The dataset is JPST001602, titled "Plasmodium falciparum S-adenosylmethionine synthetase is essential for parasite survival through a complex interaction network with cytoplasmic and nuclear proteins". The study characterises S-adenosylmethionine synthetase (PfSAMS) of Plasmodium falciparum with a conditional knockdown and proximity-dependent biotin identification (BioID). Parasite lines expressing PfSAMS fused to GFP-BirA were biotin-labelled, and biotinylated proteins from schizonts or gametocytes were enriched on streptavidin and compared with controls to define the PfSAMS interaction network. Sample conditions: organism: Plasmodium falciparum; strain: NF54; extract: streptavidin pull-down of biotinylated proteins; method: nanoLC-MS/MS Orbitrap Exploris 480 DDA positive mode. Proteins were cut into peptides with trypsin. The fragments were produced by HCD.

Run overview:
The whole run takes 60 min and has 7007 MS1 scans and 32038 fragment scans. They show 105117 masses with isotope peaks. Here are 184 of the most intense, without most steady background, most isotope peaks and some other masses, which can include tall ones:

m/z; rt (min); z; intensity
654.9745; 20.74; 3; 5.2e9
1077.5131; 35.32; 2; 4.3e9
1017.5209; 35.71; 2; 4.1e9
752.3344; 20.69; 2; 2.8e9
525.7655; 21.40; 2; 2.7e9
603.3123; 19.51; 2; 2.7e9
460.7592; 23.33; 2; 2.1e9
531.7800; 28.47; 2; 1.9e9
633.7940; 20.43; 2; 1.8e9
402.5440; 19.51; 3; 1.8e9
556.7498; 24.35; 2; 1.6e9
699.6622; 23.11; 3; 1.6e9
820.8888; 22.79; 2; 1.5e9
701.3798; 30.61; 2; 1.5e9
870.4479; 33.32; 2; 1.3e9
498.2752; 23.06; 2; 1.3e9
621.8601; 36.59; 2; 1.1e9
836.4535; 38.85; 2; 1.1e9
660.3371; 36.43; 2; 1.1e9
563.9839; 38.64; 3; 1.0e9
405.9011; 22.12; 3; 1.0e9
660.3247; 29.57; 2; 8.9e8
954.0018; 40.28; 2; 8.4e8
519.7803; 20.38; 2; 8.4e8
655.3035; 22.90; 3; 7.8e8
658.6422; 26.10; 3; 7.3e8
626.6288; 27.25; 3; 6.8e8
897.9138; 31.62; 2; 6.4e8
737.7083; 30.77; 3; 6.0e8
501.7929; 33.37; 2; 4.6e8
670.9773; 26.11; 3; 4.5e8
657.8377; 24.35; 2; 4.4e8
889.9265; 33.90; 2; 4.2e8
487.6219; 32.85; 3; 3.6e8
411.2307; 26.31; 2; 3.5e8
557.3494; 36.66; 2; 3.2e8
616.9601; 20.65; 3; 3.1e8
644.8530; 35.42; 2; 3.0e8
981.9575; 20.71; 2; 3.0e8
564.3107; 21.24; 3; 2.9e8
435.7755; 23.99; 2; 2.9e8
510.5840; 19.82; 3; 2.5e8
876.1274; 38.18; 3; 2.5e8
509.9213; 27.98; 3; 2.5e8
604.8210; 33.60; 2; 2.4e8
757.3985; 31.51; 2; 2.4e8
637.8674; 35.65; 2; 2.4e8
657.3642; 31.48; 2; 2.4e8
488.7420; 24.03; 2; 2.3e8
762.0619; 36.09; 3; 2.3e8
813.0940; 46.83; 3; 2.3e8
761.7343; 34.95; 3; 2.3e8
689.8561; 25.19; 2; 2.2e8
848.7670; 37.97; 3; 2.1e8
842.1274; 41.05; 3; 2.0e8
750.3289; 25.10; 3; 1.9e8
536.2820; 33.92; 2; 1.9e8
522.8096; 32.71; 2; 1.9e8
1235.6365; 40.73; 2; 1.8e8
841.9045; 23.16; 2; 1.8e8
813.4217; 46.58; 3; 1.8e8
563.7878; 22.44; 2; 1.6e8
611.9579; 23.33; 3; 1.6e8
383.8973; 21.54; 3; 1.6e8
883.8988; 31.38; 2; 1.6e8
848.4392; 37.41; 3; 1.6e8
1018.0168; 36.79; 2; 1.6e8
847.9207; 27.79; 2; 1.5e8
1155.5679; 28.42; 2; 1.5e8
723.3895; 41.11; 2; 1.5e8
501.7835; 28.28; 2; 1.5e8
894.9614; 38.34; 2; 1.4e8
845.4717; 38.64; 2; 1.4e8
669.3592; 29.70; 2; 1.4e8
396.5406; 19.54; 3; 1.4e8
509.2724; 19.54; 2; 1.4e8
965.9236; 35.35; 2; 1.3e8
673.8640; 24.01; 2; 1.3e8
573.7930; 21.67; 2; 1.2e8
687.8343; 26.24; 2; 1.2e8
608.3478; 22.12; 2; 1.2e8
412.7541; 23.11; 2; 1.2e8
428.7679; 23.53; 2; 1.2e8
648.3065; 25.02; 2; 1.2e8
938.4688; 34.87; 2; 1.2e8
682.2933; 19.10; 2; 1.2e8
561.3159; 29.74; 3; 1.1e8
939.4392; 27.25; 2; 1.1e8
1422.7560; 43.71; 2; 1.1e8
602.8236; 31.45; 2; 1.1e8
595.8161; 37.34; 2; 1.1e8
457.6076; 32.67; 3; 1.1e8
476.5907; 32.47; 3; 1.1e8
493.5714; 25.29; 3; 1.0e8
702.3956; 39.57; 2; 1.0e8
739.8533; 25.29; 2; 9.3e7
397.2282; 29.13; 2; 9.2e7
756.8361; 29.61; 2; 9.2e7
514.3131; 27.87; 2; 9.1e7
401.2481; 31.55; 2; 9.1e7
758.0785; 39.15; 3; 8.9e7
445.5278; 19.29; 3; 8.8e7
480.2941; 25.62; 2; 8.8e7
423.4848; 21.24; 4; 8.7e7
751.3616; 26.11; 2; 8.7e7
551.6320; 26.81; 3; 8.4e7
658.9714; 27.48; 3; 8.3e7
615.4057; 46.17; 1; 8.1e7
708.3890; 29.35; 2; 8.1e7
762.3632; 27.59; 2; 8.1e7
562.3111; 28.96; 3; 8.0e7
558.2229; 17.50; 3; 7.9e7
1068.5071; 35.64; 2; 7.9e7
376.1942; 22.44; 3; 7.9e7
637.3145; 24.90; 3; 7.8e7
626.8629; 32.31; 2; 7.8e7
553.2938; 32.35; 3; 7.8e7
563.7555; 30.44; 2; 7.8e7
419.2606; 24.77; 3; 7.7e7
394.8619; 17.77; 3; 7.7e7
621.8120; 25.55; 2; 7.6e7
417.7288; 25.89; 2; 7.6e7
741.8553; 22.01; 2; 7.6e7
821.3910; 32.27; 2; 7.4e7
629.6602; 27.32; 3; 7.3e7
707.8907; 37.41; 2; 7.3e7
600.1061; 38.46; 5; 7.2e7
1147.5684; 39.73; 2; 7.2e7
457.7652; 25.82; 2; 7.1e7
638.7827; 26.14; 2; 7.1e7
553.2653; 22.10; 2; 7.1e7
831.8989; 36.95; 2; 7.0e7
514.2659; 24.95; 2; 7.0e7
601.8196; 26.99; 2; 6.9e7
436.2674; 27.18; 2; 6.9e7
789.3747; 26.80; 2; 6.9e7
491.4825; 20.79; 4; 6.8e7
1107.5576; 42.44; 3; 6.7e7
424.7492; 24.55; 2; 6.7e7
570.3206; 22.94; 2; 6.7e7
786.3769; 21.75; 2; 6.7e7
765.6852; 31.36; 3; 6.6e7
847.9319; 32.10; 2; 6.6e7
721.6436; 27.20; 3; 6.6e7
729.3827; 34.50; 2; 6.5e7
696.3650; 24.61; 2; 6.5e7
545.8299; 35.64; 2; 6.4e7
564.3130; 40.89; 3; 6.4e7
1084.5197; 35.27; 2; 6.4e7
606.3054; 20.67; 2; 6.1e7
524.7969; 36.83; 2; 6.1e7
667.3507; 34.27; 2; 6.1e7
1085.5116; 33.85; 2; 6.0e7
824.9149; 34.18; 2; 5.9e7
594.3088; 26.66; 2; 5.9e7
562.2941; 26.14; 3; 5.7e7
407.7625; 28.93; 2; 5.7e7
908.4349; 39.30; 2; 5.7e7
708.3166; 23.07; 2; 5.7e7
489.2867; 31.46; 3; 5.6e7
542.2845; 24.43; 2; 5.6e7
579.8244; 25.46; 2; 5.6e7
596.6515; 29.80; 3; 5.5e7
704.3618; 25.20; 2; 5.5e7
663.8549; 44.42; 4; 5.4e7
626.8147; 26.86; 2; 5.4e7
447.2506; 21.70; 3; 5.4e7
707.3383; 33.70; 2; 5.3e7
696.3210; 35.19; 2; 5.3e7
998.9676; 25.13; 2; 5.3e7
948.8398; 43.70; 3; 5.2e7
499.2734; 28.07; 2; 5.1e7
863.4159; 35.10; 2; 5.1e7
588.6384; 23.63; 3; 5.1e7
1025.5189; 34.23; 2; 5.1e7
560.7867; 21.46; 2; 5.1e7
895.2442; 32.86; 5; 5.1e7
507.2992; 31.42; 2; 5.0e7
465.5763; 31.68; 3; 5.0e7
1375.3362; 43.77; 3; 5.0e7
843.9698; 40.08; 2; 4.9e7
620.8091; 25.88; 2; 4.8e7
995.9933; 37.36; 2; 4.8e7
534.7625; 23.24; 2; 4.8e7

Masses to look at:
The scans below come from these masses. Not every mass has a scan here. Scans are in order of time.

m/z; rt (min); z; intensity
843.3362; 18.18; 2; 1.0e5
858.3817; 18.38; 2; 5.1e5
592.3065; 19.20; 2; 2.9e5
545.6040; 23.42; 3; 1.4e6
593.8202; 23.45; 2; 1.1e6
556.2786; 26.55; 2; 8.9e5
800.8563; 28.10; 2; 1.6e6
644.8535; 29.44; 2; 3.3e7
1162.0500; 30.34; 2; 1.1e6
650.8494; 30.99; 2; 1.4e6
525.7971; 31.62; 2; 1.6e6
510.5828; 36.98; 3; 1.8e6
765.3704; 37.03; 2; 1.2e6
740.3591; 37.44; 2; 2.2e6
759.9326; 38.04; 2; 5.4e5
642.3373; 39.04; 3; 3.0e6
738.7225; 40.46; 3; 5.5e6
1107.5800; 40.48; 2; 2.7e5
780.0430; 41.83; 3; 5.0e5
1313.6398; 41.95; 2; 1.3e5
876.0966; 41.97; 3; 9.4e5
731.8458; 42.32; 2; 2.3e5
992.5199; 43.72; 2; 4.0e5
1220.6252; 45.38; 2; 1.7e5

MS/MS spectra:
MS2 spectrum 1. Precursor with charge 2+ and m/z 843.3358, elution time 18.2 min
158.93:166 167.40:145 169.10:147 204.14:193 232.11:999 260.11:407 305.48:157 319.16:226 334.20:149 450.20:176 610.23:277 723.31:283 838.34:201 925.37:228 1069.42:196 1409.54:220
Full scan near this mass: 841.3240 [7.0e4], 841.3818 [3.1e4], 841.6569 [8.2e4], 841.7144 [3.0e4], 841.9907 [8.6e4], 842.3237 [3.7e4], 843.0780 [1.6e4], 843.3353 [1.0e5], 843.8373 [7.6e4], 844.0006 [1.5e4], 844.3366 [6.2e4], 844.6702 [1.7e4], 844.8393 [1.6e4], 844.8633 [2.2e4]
Peak assignments: a2 232.11 | b2 260.11 | y6 723.31 | y5 610.23 | y8 925.37 | y3 319.16 | y13-NH3 1409.54 | y7 838.34 | y10 1069.42 | y2 204.14 | y4 450.20
Assignment: C(cam)VQNDGSSDIC(cam)MDGK, 99%

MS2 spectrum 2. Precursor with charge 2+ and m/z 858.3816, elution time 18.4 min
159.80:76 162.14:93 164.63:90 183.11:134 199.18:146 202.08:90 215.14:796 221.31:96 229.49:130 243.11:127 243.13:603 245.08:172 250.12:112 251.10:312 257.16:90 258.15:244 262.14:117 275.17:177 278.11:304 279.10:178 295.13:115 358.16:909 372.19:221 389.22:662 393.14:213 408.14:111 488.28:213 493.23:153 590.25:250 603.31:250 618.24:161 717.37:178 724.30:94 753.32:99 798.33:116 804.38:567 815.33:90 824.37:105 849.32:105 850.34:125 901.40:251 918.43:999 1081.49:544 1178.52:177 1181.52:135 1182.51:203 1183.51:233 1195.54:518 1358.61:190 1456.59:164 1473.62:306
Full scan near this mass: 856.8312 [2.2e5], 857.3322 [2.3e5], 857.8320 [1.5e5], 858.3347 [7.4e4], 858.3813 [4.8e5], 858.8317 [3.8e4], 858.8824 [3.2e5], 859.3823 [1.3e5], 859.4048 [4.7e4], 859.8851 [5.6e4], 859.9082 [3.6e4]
Peak assignments: y8 918.43 | b3 358.16 | a2 215.14 | y3 389.22 | b2 243.13 | y7 804.38 | y9 1081.49 | y10 1195.54 | int. DY-CO 251.10 | y12 1473.62 | int. YN 278.11 | y8-NH3 901.40 | y5 603.31 | y2-NH3 258.15 | y3-NH3 372.19 | int. DYN 393.14 | y4 488.28 | y11 1358.61 | int. DY 279.10 | y2 275.17 | y10-NH3 1178.52 | int. ED 245.08 | y12-NH3 1456.59 | b5-NH3 618.24 | int. NQ 243.11 | b6 798.33 | int. YN-CO 250.12 | int. EDY 408.14 | y2-H2O 257.16 | int. NS 202.08
Assignment: LEDYNYNSNDVNQK, 99%

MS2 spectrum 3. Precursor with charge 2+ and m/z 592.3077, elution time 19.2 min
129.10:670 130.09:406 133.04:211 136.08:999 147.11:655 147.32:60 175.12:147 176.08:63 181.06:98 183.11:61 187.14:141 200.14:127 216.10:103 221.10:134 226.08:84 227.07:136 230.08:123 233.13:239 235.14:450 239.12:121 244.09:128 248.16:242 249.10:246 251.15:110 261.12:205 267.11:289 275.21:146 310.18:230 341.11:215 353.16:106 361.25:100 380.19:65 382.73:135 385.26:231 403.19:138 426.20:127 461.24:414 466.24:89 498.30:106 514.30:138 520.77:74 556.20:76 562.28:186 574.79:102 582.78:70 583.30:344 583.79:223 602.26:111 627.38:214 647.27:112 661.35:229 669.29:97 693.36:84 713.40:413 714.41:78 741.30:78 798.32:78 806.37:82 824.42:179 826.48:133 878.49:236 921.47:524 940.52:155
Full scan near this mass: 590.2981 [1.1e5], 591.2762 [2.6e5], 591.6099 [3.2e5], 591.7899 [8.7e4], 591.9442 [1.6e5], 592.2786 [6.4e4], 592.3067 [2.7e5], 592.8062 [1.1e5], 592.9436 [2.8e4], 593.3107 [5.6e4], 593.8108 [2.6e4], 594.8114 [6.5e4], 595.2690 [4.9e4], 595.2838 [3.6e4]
Peak assignments: y1-H2O 129.10 | y1 147.11 | y6 713.40 | y1-NH3 130.09 | prec-H2O^2 583.30 | y2 248.16 | prec-NH3^2 583.79 | b3-NH3 341.11 | y8 940.52 | b7-H2O^2 403.19 | b2-NH3 227.07 | y7 826.48 | b2 244.09 | int. NTH 353.16 | y4 498.30 | a2 216.10 | y3 361.25 | b6-NH3 669.29 | b2-H2O 226.08
Assignment: QDNINTHLTK, 99%

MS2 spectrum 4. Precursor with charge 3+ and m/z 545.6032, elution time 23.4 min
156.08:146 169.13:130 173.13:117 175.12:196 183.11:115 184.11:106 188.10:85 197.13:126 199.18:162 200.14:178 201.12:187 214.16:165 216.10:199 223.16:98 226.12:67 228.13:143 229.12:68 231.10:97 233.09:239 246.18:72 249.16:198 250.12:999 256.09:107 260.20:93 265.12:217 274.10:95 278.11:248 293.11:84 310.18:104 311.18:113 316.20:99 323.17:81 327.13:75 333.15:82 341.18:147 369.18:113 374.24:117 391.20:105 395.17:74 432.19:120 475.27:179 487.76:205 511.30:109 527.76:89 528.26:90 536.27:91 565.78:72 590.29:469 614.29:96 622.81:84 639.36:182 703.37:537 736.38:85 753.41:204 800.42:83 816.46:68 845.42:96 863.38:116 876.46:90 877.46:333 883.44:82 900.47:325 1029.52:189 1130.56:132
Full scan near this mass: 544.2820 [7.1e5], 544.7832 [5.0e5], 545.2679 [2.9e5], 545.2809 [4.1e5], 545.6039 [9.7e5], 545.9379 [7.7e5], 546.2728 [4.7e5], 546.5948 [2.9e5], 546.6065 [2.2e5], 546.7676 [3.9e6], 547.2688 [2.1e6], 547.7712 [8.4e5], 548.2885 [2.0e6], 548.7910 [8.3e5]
Peak assignments: a2 250.12 | y8 900.47 | b2 278.11 | y7 753.41 | y9 1029.52 | y6 639.36 | y10 1130.56 | y3 374.24 | y4 511.30 | b3 391.20 | y11-NH3^2 614.29 | y2 260.20 | y7-NH3 736.38 | y11^2 622.81 | y8-NH3 883.44 | y10^2 565.78
Assignment: NYINTEFNGAHNLK, 99%

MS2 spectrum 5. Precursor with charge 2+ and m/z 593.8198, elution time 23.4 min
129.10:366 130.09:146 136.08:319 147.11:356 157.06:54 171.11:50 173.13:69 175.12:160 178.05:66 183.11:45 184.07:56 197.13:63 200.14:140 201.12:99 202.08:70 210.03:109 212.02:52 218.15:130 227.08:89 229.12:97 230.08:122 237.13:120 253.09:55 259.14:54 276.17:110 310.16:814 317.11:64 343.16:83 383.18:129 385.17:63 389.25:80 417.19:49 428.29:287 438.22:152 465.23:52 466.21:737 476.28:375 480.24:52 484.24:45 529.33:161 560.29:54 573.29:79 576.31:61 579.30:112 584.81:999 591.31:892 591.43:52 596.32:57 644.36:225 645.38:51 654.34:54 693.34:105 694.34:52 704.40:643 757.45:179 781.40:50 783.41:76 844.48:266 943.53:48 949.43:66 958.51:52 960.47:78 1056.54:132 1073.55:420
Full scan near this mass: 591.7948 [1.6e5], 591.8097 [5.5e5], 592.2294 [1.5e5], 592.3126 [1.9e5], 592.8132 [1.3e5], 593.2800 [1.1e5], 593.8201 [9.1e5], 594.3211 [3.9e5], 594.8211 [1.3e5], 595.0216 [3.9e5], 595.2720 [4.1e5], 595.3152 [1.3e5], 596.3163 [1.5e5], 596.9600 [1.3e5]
Peak assignments: prec-H2O^2 584.81 | y10 1073.55 | y1-H2O 129.10 | y1 147.11 | y4 428.29 | y8 844.48 | y6 644.36 | y7 757.45 | y5 529.33 | y1-NH3 130.09 | y2-H2O 200.14 | y2 218.15 | a2 201.12 | b2 229.12 | b3 343.16 | int. N(deam)NS 317.11 | y9 958.51
Assignment: IN(deam)NSLDTPIAK, 99%

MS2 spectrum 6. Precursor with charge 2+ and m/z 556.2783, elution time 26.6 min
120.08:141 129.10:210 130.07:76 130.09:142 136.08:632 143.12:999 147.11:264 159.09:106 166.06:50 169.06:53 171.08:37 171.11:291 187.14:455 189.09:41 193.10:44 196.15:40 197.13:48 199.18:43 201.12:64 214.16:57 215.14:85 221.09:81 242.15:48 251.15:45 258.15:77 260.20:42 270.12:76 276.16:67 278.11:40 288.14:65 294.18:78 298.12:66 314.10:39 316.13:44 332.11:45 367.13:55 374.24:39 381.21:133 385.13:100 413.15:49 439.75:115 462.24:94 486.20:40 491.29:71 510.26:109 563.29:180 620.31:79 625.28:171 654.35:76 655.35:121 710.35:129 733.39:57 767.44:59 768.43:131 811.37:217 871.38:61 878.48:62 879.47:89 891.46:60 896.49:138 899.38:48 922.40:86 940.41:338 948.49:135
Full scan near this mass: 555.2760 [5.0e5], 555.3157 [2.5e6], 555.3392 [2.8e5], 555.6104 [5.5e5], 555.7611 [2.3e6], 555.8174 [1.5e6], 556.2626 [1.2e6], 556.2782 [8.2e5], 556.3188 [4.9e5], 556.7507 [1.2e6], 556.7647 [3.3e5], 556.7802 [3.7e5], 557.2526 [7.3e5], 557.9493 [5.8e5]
Peak assignments: Y immonium 136.08 | y1 147.11 | y1-H2O 129.10 | y1-NH3 130.09 | y9 948.49 | b2 221.09 | y5 620.31 | y8 891.46 | y6 733.39 | a2 193.10 | y2 260.20 | b3 278.11 | y3 374.24
Assignment: YGGTLMDNLK, 99%
Looks chimeric with: AVEWDESFK (2+, m/z 555.76): b2 171.11 | y2 294.18 | y3 381.21 | y4 510.26 | y5 625.28 | y7 940.41

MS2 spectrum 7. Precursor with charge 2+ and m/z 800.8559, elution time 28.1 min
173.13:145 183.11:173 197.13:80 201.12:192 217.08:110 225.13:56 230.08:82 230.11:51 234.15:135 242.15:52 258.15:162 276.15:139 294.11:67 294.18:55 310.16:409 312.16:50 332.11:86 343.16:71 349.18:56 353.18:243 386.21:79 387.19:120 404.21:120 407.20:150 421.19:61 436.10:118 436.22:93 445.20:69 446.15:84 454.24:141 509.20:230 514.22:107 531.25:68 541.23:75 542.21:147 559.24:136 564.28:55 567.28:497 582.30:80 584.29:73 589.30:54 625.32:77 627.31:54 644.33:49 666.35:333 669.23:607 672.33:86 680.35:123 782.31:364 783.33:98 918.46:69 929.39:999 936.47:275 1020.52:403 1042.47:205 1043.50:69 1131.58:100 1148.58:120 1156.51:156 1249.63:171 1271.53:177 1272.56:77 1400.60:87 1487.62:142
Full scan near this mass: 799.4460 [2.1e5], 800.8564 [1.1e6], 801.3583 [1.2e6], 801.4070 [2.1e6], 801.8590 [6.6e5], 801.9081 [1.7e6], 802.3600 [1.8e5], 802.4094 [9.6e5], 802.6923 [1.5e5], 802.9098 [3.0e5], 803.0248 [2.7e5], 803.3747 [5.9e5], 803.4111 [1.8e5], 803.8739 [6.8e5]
Peak assignments: y7 929.39 | y5 669.23 | y6 782.31 | y4 509.20 | y8 1042.47 | b2 201.12 | y10 1271.53 | b2-H2O 183.11 | y9 1156.51 | b5-NH3 542.21 | a2 173.13 | y12 1487.62 | b5 559.24 | y2 234.15 | int. C(cam)C(cam)D 436.10 | int. SE 217.08 | y11 1400.60 | b6 672.33 | int. SEDN 446.15 | int. DN 230.08 | b5-H2O 541.23 | int. DNI 343.16 | b4 445.20 | y3 349.18 | b3-H2O 312.16 | a6 644.33
Assignment: ISEDNIFIC(cam)C(cam)DSK, 99%

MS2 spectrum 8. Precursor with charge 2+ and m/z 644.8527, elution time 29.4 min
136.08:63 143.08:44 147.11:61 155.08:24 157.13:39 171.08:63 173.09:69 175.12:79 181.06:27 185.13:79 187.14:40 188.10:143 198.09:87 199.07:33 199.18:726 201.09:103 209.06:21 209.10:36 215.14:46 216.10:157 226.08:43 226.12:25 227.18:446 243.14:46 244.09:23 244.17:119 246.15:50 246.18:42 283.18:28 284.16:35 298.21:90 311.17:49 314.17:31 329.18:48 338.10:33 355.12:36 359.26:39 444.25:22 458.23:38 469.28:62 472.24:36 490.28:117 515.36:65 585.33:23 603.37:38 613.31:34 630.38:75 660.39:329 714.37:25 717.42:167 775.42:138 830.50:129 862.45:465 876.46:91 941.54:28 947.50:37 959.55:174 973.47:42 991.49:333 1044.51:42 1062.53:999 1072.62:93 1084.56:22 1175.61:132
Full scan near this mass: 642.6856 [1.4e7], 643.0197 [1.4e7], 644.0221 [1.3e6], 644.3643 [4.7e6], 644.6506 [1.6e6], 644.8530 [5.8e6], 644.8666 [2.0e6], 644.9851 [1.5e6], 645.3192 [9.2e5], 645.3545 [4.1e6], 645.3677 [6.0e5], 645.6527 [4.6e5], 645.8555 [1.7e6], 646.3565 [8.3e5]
Peak assignments: y10 1062.53 | a2 199.18 | y8 862.45 | b2 227.18 | y9 991.49 | y6 660.39 | y7 775.42 | y11 1175.61 | y4 490.28 | int. AE 201.09 | b3 298.21 | int. LA 185.13 | y1 175.12 | int. AE-CO 173.09 | y2 246.15 | y9-H2O 973.47 | y10-H2O 1044.51 | int. LA-CO 157.13 | y5 603.37 | int. LAE 314.17
Assignment: ILAESDGIMIAR, 99%

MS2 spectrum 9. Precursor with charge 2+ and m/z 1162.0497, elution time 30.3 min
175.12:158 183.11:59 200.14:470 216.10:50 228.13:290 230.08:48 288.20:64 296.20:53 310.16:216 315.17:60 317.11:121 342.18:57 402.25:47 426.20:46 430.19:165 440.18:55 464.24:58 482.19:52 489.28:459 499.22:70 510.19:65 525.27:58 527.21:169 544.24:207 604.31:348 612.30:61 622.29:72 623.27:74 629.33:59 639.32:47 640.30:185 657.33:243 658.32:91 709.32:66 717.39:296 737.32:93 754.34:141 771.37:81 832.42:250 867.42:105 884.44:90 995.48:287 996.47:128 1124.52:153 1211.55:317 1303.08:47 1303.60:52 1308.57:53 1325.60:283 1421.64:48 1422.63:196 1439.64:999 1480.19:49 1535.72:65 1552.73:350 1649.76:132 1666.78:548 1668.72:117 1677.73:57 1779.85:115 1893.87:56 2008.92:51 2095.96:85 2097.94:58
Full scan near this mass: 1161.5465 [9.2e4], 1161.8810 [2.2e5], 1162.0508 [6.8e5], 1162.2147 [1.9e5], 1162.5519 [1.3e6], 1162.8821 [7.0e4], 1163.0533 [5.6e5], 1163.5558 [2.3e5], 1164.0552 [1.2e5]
Peak assignments: y12 1439.64 | y14 1666.78 | a2 200.14 | y4 489.28 | y13 1552.73 | y5 604.31 | y10 1211.55 | y6 717.39 | b2 228.13 | y8 995.48 | y11 1325.60 | y7 832.42 | b6 657.33 | b5 544.24 | b6-NH3 640.30 | b5-NH3 527.21 | b4 430.19 | y1 175.12 | y9 1124.52 | b7-NH3 754.34 | y14-NH3 1649.76 | int. SDN 317.11 | y15 1779.85 | b8-NH3 867.42 | b8 884.44 | y18 2095.96 | y2 288.20 | b3 315.17 | a6 629.33 | int. NLN 342.18 | y11-NH3 1308.57 | y17 2008.92 | int. DN 230.08 | y12-H2O 1421.64 | b6-H2O 639.32
Assignment: NISDNLNINNSEYDIDSNIR, 99%

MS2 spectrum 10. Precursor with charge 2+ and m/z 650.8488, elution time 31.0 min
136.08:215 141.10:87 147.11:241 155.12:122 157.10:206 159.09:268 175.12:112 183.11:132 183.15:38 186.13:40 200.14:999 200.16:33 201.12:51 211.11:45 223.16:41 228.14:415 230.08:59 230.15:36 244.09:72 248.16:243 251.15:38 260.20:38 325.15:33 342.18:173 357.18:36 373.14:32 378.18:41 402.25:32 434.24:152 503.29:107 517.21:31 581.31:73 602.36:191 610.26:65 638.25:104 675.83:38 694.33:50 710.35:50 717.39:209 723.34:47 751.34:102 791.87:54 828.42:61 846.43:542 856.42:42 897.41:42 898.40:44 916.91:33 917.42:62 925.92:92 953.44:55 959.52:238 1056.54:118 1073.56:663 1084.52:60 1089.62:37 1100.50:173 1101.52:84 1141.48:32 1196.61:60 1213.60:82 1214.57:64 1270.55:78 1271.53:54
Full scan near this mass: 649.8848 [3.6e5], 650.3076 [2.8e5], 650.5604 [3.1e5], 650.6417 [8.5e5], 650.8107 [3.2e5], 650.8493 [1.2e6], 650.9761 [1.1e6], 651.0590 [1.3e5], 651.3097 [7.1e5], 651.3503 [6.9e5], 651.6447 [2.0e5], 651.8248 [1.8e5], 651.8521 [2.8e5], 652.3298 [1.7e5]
Peak assignments: a2 200.14 | y9 1073.56 | y7 846.43 | b2 228.14 | y8 959.52 | y6 717.39 | y5 602.36 | b3 342.18 | int. VT-H2O 183.11 | y9-NH3 1056.54 | y1 175.12 | y4 503.29 | y7-H2O 828.42 | int. VT 201.12 | b2-NH3 211.11 | b3-NH3 325.15 | y3 402.25
Assignment: NINIEDVTNLR, 99%
Looks chimeric with: VGAENEHIFNEEFWTK (3+, m/z 650.64): y1 147.11 | b2 157.10 | y2 248.16 | b4 357.18 | y3 434.24 | y4 581.31 | y5 710.35 | y7 953.44 | y8 1100.50

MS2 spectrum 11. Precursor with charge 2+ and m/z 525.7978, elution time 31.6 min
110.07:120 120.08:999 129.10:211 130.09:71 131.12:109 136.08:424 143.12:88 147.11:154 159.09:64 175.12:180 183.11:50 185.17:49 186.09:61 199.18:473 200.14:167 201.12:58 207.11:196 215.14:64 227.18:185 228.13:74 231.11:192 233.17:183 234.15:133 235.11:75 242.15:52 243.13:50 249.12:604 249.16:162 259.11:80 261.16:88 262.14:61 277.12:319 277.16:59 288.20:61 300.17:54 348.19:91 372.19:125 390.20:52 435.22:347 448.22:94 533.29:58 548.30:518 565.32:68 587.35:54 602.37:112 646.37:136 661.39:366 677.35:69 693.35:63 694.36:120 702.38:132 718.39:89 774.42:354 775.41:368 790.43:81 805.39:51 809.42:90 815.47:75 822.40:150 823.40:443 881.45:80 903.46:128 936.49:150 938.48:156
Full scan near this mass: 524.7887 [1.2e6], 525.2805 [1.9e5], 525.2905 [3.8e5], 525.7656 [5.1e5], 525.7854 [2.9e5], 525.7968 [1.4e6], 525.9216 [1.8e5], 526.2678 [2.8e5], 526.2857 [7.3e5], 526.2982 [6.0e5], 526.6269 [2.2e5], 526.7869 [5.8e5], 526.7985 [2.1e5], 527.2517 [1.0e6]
Peak assignments: F immonium 120.08 | a2 249.12 | y5 548.30 | y6 661.39 | y4 435.22 | b2 277.12 | y1-H2O 129.10 | y1 147.11 | y2 234.15 | b3-H2O 372.19 | y3 348.19 | b2-H2O 259.11 | y1-NH3 130.09 | b3 390.20
Assignment: EFLLLSNSK, 99%

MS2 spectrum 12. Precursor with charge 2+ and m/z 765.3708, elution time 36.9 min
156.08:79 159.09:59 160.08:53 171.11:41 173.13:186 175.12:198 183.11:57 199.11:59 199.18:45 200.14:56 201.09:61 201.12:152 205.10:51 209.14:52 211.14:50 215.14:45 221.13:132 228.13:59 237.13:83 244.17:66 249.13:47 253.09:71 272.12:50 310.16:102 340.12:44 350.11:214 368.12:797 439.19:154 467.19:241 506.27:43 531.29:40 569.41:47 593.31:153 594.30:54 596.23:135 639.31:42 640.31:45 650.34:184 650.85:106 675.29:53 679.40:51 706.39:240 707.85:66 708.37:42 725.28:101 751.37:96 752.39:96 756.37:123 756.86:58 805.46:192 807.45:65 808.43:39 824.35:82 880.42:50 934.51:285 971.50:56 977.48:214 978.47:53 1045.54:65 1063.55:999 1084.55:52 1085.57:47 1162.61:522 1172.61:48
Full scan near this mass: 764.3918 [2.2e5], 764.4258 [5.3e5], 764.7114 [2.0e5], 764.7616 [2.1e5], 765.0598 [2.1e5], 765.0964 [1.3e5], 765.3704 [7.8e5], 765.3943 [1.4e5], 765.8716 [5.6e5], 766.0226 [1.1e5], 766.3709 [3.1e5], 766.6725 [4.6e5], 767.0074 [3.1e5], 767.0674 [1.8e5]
Peak assignments: y9 1063.55 | b3 368.12 | y10 1162.61 | y8 934.51 | b4 467.19 | y6 706.39 | b3-H2O 350.11 | y1 175.12 | y7 805.46 | int. LS-CO 173.13 | y11^2 650.34 | a4 439.19 | y5 593.31 | int. LS 201.12 | b5 596.23 | prec-H2O^2 756.37 | b6 725.28 | int. HV 237.13 | b7 824.35 | int. DH 253.09 | y12^2 707.85 | y9-H2O 1045.54 | prec-NH3^2 756.86 | int. LS-H2O 183.11 | int. HV-CO 209.14 | a3 340.12 | y4 506.27
Assignment: DDHVEEVLSMLSR, 99%

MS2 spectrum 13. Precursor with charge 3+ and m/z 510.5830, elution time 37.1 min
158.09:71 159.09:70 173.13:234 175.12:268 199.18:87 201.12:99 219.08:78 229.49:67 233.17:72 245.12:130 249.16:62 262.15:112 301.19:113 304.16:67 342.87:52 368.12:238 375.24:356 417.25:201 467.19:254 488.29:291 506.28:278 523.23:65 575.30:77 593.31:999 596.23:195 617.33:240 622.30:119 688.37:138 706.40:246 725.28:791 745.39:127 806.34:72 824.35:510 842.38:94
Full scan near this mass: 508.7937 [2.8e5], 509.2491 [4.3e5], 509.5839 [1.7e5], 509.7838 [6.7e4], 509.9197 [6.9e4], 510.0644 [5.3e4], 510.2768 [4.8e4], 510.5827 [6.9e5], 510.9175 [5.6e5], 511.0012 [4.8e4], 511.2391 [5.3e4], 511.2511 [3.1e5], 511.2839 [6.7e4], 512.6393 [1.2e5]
Same neutral mass as scan 12, in a different charge state and at about the same time. Recurring here: that scan's b4, b5, b6, b7, y1, y4, y5 and y6.
Peak assignments: y5 593.31 | b6 725.28 | b7 824.35 | y3 375.24 | y4 506.28 | y1 175.12 | b4 467.19 | y6 706.40 | b3 368.12 | int. LS-CO 173.13 | b5 596.23 | y2-NH3 245.12 | y2 262.15 | int. LS 201.12 | int. SM 219.08 | y5-H2O 575.30 | y1-NH3 158.09
Assignment: DDHVEEVLSMLSR, 99%

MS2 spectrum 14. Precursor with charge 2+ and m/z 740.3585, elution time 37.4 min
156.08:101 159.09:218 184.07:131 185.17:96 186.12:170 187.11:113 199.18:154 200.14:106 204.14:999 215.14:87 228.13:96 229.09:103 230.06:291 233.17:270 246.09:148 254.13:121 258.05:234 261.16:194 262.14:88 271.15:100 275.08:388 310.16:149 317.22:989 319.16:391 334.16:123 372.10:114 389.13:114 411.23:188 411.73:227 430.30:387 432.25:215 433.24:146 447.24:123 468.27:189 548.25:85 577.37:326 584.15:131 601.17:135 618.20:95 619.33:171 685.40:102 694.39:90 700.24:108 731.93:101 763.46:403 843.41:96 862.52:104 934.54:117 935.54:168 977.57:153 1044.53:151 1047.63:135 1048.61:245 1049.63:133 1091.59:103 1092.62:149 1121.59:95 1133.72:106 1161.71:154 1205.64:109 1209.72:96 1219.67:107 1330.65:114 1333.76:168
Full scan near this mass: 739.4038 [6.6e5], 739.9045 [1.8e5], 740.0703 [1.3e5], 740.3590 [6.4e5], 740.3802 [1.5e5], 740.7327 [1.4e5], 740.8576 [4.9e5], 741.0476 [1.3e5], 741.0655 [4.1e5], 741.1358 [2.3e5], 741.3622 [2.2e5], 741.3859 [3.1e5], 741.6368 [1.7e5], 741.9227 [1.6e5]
Peak assignments: y2 204.14 | y3 317.22 | y6 763.46 | b2 275.08 | y4 430.30 | y5 577.37 | int. FI-CO 233.17 | b2-NH3 258.05 | W immonium 159.09 | int. FI 261.16 | y2-H2O 186.12 | b5-NH3 601.17 | int. WFI 447.24 | int. WF 334.16 | b3 389.13 | b3-NH3 372.10 | y2-NH3 187.11 | y10 1205.64 | b6-NH3 700.24 | y7 862.52 | y9 1091.59 | int. NN 229.09 | b5 618.20 | int. DVWF 548.25
Assignment: C(cam)NNNDVWFILGK, 99%

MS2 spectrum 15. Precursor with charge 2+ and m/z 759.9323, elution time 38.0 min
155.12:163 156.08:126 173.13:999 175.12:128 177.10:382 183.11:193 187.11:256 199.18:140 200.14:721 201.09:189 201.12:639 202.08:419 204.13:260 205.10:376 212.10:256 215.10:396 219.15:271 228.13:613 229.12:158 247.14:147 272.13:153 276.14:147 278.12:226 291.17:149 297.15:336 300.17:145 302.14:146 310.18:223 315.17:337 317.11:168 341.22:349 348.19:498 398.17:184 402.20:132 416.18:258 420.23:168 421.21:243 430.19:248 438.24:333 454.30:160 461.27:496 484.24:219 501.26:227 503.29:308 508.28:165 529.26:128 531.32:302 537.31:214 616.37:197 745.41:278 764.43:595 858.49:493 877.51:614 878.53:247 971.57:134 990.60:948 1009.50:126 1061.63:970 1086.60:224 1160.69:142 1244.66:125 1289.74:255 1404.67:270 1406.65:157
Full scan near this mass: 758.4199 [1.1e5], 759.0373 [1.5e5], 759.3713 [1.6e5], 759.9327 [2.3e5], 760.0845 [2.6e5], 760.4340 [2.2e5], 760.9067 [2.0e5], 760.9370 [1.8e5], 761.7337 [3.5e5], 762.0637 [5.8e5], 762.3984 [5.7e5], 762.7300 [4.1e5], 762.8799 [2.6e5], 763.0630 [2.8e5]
Peak assignments: y8 990.60 | y7 877.51 | y6 764.43 | b2 215.10 | int. NIL 341.22 | int. SNI 315.17 | int. SNI-H2O 297.15 | y3 438.24 | b4 416.18 | a2 187.11 | int. DSNI 430.19 | y3-NH3 421.21 | a5 501.26 | y2 310.18 | y4 537.31 | b4-H2O 398.17 | y3-H2O 420.23 | int. DSN 317.11 | int. NILI 454.30 | b3 302.14 | b5 529.26
Assignment: VDSNILINIVQYK, 99%

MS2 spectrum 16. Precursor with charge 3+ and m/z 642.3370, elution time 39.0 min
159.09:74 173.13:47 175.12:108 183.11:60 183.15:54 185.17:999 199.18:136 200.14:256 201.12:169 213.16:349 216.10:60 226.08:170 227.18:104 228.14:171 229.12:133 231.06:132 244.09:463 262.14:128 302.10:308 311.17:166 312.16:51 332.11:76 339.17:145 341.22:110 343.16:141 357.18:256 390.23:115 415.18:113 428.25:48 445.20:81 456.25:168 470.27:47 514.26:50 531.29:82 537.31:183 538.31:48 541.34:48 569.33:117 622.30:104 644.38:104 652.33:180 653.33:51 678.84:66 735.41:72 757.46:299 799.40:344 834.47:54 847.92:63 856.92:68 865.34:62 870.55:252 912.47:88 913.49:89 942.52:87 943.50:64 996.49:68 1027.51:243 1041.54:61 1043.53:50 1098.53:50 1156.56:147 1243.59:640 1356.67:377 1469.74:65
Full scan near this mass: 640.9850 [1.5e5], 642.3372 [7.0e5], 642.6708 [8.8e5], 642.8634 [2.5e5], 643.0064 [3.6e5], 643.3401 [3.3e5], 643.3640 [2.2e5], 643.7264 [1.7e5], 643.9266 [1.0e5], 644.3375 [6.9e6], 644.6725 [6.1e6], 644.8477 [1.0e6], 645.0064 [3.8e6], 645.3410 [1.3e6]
Peak assignments: a2 185.17 | y10 1243.59 | int. EN 244.09 | y11 1356.67 | b2 213.16 | y6 799.40 | int. NI-CO 200.14 | int. ENI 357.18 | y8 1027.51 | y4 537.31 | y5 652.33 | int. NI 228.14 | int. EN-H2O 226.08 | int. LS 201.12 | b4 456.25 | y9 1156.56 | int. ENI-H2O 339.17 | int. VEN 343.16 | int. IL-CO 199.18 | int. VE 229.12 | y2 262.14 | b5 569.33 | y3 390.23 | int. NIL 341.22 | y10^2 622.30 | int. IL 227.18 | y7 912.47 | int. SED 332.11 | b9-NH3 996.49 | y14^2 856.92 | y11^2 678.84 | y12 1469.74 | y14-H2O^2 847.92 | int. LS-H2O 183.11 | int. EN-CO 216.10 | y8^2 514.26 | a5 541.34 | a4 428.25 | int. LS-CO 173.13
Assignment: IVENILSEDIFDFKDK, 99%
Looks chimeric with: DDALIILNEIR (2+, m/z 642.86): y1 175.12 | b2 231.06 | b3 302.10 | b4 415.18 | y4 531.29 | y5 644.38 | y6 757.46 | y7 870.55

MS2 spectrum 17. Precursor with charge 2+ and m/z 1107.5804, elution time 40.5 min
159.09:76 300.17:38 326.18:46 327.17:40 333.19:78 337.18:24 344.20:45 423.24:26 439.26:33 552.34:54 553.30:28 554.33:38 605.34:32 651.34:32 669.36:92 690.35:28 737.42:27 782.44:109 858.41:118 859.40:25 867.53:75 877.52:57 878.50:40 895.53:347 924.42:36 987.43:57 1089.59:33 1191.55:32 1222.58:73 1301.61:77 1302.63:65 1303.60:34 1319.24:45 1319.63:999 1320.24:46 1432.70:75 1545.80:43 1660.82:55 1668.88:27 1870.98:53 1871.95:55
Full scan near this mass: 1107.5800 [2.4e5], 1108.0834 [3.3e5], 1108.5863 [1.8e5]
Peak assignments: y11 1319.63 | b8 895.53 | b7 782.44 | b6 669.36 | y2 333.19 | y11-H2O 1301.61 | W immonium 159.09 | a8 867.53 | y12 1432.70 | y10 1222.58 | b8-H2O 877.52 | y14 1660.82 | int. PLDLL 552.34 | y16 1870.98 | b3 344.20 | y13 1545.80 | b8-NH3 878.50 | b3-NH3 327.17 | b5 554.33 | int. PLDL 439.26 | b6-H2O 651.34 | y5 690.35 | b4-H2O 423.24
Assignment: KTNPLDLLPPSNFSLDEWK, 90%

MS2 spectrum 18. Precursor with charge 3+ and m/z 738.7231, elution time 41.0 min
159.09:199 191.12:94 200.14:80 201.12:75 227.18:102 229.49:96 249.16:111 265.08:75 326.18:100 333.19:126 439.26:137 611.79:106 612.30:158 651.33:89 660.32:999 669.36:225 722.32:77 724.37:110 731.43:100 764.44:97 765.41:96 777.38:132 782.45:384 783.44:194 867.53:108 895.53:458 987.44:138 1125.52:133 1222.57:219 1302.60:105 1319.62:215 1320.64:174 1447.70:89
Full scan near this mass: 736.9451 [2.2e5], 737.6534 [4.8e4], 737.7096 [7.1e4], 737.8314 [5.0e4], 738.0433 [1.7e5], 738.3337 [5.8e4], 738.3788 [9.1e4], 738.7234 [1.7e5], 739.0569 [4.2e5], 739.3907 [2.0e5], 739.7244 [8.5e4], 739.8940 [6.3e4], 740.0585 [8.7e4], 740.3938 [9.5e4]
The same neutral mass as scan 17, in a different charge state and at about the same time. The peaks in common include that scan's b6, b7, b8, y2, y10 and y11.
Peak assignments: y11^2 660.32 | b8 895.53 | b7 782.45 | b6 669.36 | y10 1222.57 | y11 1319.62 | W immonium 159.09 | y10^2 isotope 612.30 | b8-H2O^2 439.26 | y9 1125.52 | y6 777.38 | y2 333.19 | a8 867.53 | y10^2 611.79 | y11-NH3 1302.60 | int. LL 227.18 | b6-H2O^2 326.18 | b7-H2O 764.44 | b7-NH3 765.41 | int. SL 201.12
Assignment: KTNPLDLLPPSNFSLDEWK, 90%

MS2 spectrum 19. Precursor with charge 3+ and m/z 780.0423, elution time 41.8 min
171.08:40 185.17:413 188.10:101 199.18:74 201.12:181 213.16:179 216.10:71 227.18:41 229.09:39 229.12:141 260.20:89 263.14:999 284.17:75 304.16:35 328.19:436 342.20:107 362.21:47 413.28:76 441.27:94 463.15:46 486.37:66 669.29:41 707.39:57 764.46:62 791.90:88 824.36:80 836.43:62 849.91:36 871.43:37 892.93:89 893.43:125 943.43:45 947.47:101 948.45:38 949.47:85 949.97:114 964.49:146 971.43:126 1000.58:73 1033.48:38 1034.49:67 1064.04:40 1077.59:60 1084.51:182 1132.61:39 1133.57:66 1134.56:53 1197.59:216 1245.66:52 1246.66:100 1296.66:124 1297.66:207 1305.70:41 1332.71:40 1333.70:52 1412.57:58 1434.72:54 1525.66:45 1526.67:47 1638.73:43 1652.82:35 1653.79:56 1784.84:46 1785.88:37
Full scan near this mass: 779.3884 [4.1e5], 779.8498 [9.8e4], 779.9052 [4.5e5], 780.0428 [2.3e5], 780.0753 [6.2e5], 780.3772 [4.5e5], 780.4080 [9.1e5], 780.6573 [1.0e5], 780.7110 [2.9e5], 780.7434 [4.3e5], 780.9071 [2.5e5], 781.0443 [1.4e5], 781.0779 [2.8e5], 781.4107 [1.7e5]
Peak assignments: y7 964.49 | y7-NH3 947.47 | a2 188.10 | y2 284.17 | b2 216.10 | y6 836.43 | y8 1077.59 | y5 707.39 | y11 1434.72 | b6-NH3 669.29 | y10 1305.70 | y13 1652.82
Assignment: NTENNLSMEDLIQEYFIHK, 90%

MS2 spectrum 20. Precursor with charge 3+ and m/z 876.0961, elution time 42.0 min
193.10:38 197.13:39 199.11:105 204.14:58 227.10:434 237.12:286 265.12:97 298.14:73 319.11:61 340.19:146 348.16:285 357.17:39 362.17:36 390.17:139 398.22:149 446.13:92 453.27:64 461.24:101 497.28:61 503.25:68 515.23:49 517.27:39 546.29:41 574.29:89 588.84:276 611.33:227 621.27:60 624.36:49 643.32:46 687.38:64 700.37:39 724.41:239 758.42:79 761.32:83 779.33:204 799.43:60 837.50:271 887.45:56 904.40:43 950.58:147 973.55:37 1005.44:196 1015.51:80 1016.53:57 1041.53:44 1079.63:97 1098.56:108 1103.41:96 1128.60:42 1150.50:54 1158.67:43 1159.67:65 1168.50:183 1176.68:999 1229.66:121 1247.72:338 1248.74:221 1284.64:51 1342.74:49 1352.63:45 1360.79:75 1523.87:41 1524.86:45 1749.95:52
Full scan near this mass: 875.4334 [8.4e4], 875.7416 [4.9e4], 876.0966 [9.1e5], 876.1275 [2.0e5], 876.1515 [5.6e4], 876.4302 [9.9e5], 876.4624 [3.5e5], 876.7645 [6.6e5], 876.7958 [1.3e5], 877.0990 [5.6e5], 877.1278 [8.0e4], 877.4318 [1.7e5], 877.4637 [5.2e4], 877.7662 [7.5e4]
Peak assignments: y11 1176.68 | int. PE 227.10 | y12 1247.72 | a2 237.12 | b3-H3PO4 348.16 | y11^2 588.84 | y8 837.50 | y7 724.41 | y6 611.33 | b7-H3PO4 779.33 | b9-H3PO4 1005.44 | b10-H3PO4 1168.50 | y4 398.22 | y9 950.58 | int. PEI 340.19 | int. PEY 390.17 | int. TP 199.11 | b4-H3PO4 461.24 | b2 265.12 | y10 1079.63 | b9 1103.41 | b3 446.13 | int. PEYIA 574.29 | y13 1360.79 | int. APE 298.14 | int. PEYI 503.25 | y11-NH3 1159.67 | int. PEIL 453.27 | y5 497.28 | int. C(cam)GT 319.11 | b5-H3PO4 621.27 | y2 204.14 | y16 1749.95 | y12^2 624.36 | y14 isotope 1524.86 | b12-H3PO4 1352.63 | y11-H2O 1158.67 | y14 1523.87
Assignment: TYT(ph)LC(cam)GTPEYIAPEILLNVGHGK, 90%; T(ph)YTLC(cam)GTPEYIAPEILLNVGHGK, 10%

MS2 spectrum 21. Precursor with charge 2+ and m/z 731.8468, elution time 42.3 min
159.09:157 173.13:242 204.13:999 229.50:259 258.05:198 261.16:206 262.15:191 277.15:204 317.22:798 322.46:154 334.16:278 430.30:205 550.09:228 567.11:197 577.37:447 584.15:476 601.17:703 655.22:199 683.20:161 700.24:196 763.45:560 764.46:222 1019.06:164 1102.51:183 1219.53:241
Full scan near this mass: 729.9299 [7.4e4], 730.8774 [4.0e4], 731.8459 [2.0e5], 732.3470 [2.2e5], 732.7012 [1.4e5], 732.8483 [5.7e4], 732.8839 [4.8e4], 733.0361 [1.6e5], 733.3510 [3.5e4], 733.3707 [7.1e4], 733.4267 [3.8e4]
Peak assignments: y2 204.13 | y3 317.22 | b5 601.17 | y6 763.45 | b5-NH3 584.15 | y5 577.37 | int. WF 334.16 | int. FI 261.16 | y4 430.30 | b2 258.05 | b6 700.24 | b6-NH3 683.20 | W immonium 159.09
Assignment: C(cam)N(-nh3)NNDVWFILGK, 40%; C(cam)NN(-nh3)NDVWFILGK, 15%; C(cam)NNN(-nh3)DVWFILGK, 15%; something else, 30%

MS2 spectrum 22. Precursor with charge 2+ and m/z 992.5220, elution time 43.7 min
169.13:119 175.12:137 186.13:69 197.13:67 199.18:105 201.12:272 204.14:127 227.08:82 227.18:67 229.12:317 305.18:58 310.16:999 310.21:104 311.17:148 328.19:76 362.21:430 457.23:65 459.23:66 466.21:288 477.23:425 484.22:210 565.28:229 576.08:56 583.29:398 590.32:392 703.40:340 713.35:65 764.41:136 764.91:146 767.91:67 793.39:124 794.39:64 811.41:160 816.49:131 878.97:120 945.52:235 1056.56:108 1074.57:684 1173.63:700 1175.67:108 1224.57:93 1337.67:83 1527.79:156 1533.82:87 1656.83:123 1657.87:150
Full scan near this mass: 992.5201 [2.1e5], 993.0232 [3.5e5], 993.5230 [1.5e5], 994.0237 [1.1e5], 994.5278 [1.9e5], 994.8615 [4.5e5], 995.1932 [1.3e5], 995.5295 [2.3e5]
Peak assignments: y11 1173.63 | y10 1074.57 | y4 362.21 | y5 477.23 | int. VEK(bio) 583.29 | y6 590.32 | y7 703.40 | b2 229.12 | int. EK(bio)-H2O 466.21 | a2 201.12 | y9 945.52 | int. VEK(bio)-H2O 565.28 | int. EK(bio) 484.22 | b5 811.41 | y12^2 isotope 764.91 | y12^2 764.41 | y8 816.49 | y2 204.14 | b5-H2O 793.39 | y10-H2O 1056.56 | int. II-CO 199.18 | b3 328.19 | y2-H2O 186.13 | int. II 227.18 | b4 457.23 | b5-NH3 794.39 | y3 305.18
Assignment: EVVEK(bio)VEEIIIDGTGK, 90%

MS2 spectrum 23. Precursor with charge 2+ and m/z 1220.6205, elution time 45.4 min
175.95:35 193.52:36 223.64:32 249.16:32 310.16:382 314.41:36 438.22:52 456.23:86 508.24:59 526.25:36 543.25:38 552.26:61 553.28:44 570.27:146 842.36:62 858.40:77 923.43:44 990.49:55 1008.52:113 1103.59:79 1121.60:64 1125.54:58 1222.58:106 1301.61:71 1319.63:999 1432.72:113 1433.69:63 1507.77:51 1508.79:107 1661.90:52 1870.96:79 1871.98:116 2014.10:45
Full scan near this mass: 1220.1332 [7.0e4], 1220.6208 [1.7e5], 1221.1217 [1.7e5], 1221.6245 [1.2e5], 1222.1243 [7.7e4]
Peak assignments: y11 1319.63 | b3 570.27 | y12 1432.72 | b7 1008.52 | y10 1222.58 | b2 456.23 | b8-H2O 1103.59 | y16 1870.96 | y11-H2O 1301.61 | b8 1121.60 | b3-H2O 552.26 | y9 1125.54 | b7-H2O 990.49 | b2-H2O 438.22 | int. PPSNF 543.25
Assignment: K(bio)TNPLDLLPPSNFSLDEWK, 40%; something else, 60%

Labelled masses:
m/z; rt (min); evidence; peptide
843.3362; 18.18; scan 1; C(cam)VQNDGSSDIC(cam)MDGK
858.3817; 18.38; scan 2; LEDYNYNSNDVNQK
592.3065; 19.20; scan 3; QDNINTHLTK
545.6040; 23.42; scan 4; NYINTEFNGAHNLK
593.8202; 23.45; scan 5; IN(deam)NSLDTPIAK
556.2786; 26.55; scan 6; YGGTLMDNLK
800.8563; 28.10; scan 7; ISEDNIFIC(cam)C(cam)DSK
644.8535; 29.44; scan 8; ILAESDGIMIAR
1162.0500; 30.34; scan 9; NISDNLNINNSEYDIDSNIR
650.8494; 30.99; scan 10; NINIEDVTNLR
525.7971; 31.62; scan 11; EFLLLSNSK
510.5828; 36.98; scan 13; DDHVEEVLSMLSR
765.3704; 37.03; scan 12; DDHVEEVLSMLSR
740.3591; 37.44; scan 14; C(cam)NNNDVWFILGK
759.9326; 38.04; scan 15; VDSNILINIVQYK
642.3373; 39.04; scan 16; IVENILSEDIFDFKDK
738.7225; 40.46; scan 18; KTNPLDLLPPSNFSLDEWK
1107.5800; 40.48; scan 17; KTNPLDLLPPSNFSLDEWK
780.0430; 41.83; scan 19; NTENNLSMEDLIQEYFIHK
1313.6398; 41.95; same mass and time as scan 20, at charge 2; TYT(ph)LC(cam)GTPEYIAPEILLNVGHGK (site uncertain)
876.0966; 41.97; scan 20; TYT(ph)LC(cam)GTPEYIAPEILLNVGHGK (site uncertain)
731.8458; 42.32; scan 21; C(cam)N(-nh3)NNDVWFILGK (only a guess)
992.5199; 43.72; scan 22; EVVEK(bio)VEEIIIDGTGK
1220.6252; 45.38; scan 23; K(bio)TNPLDLLPPSNFSLDEWK (only a guess)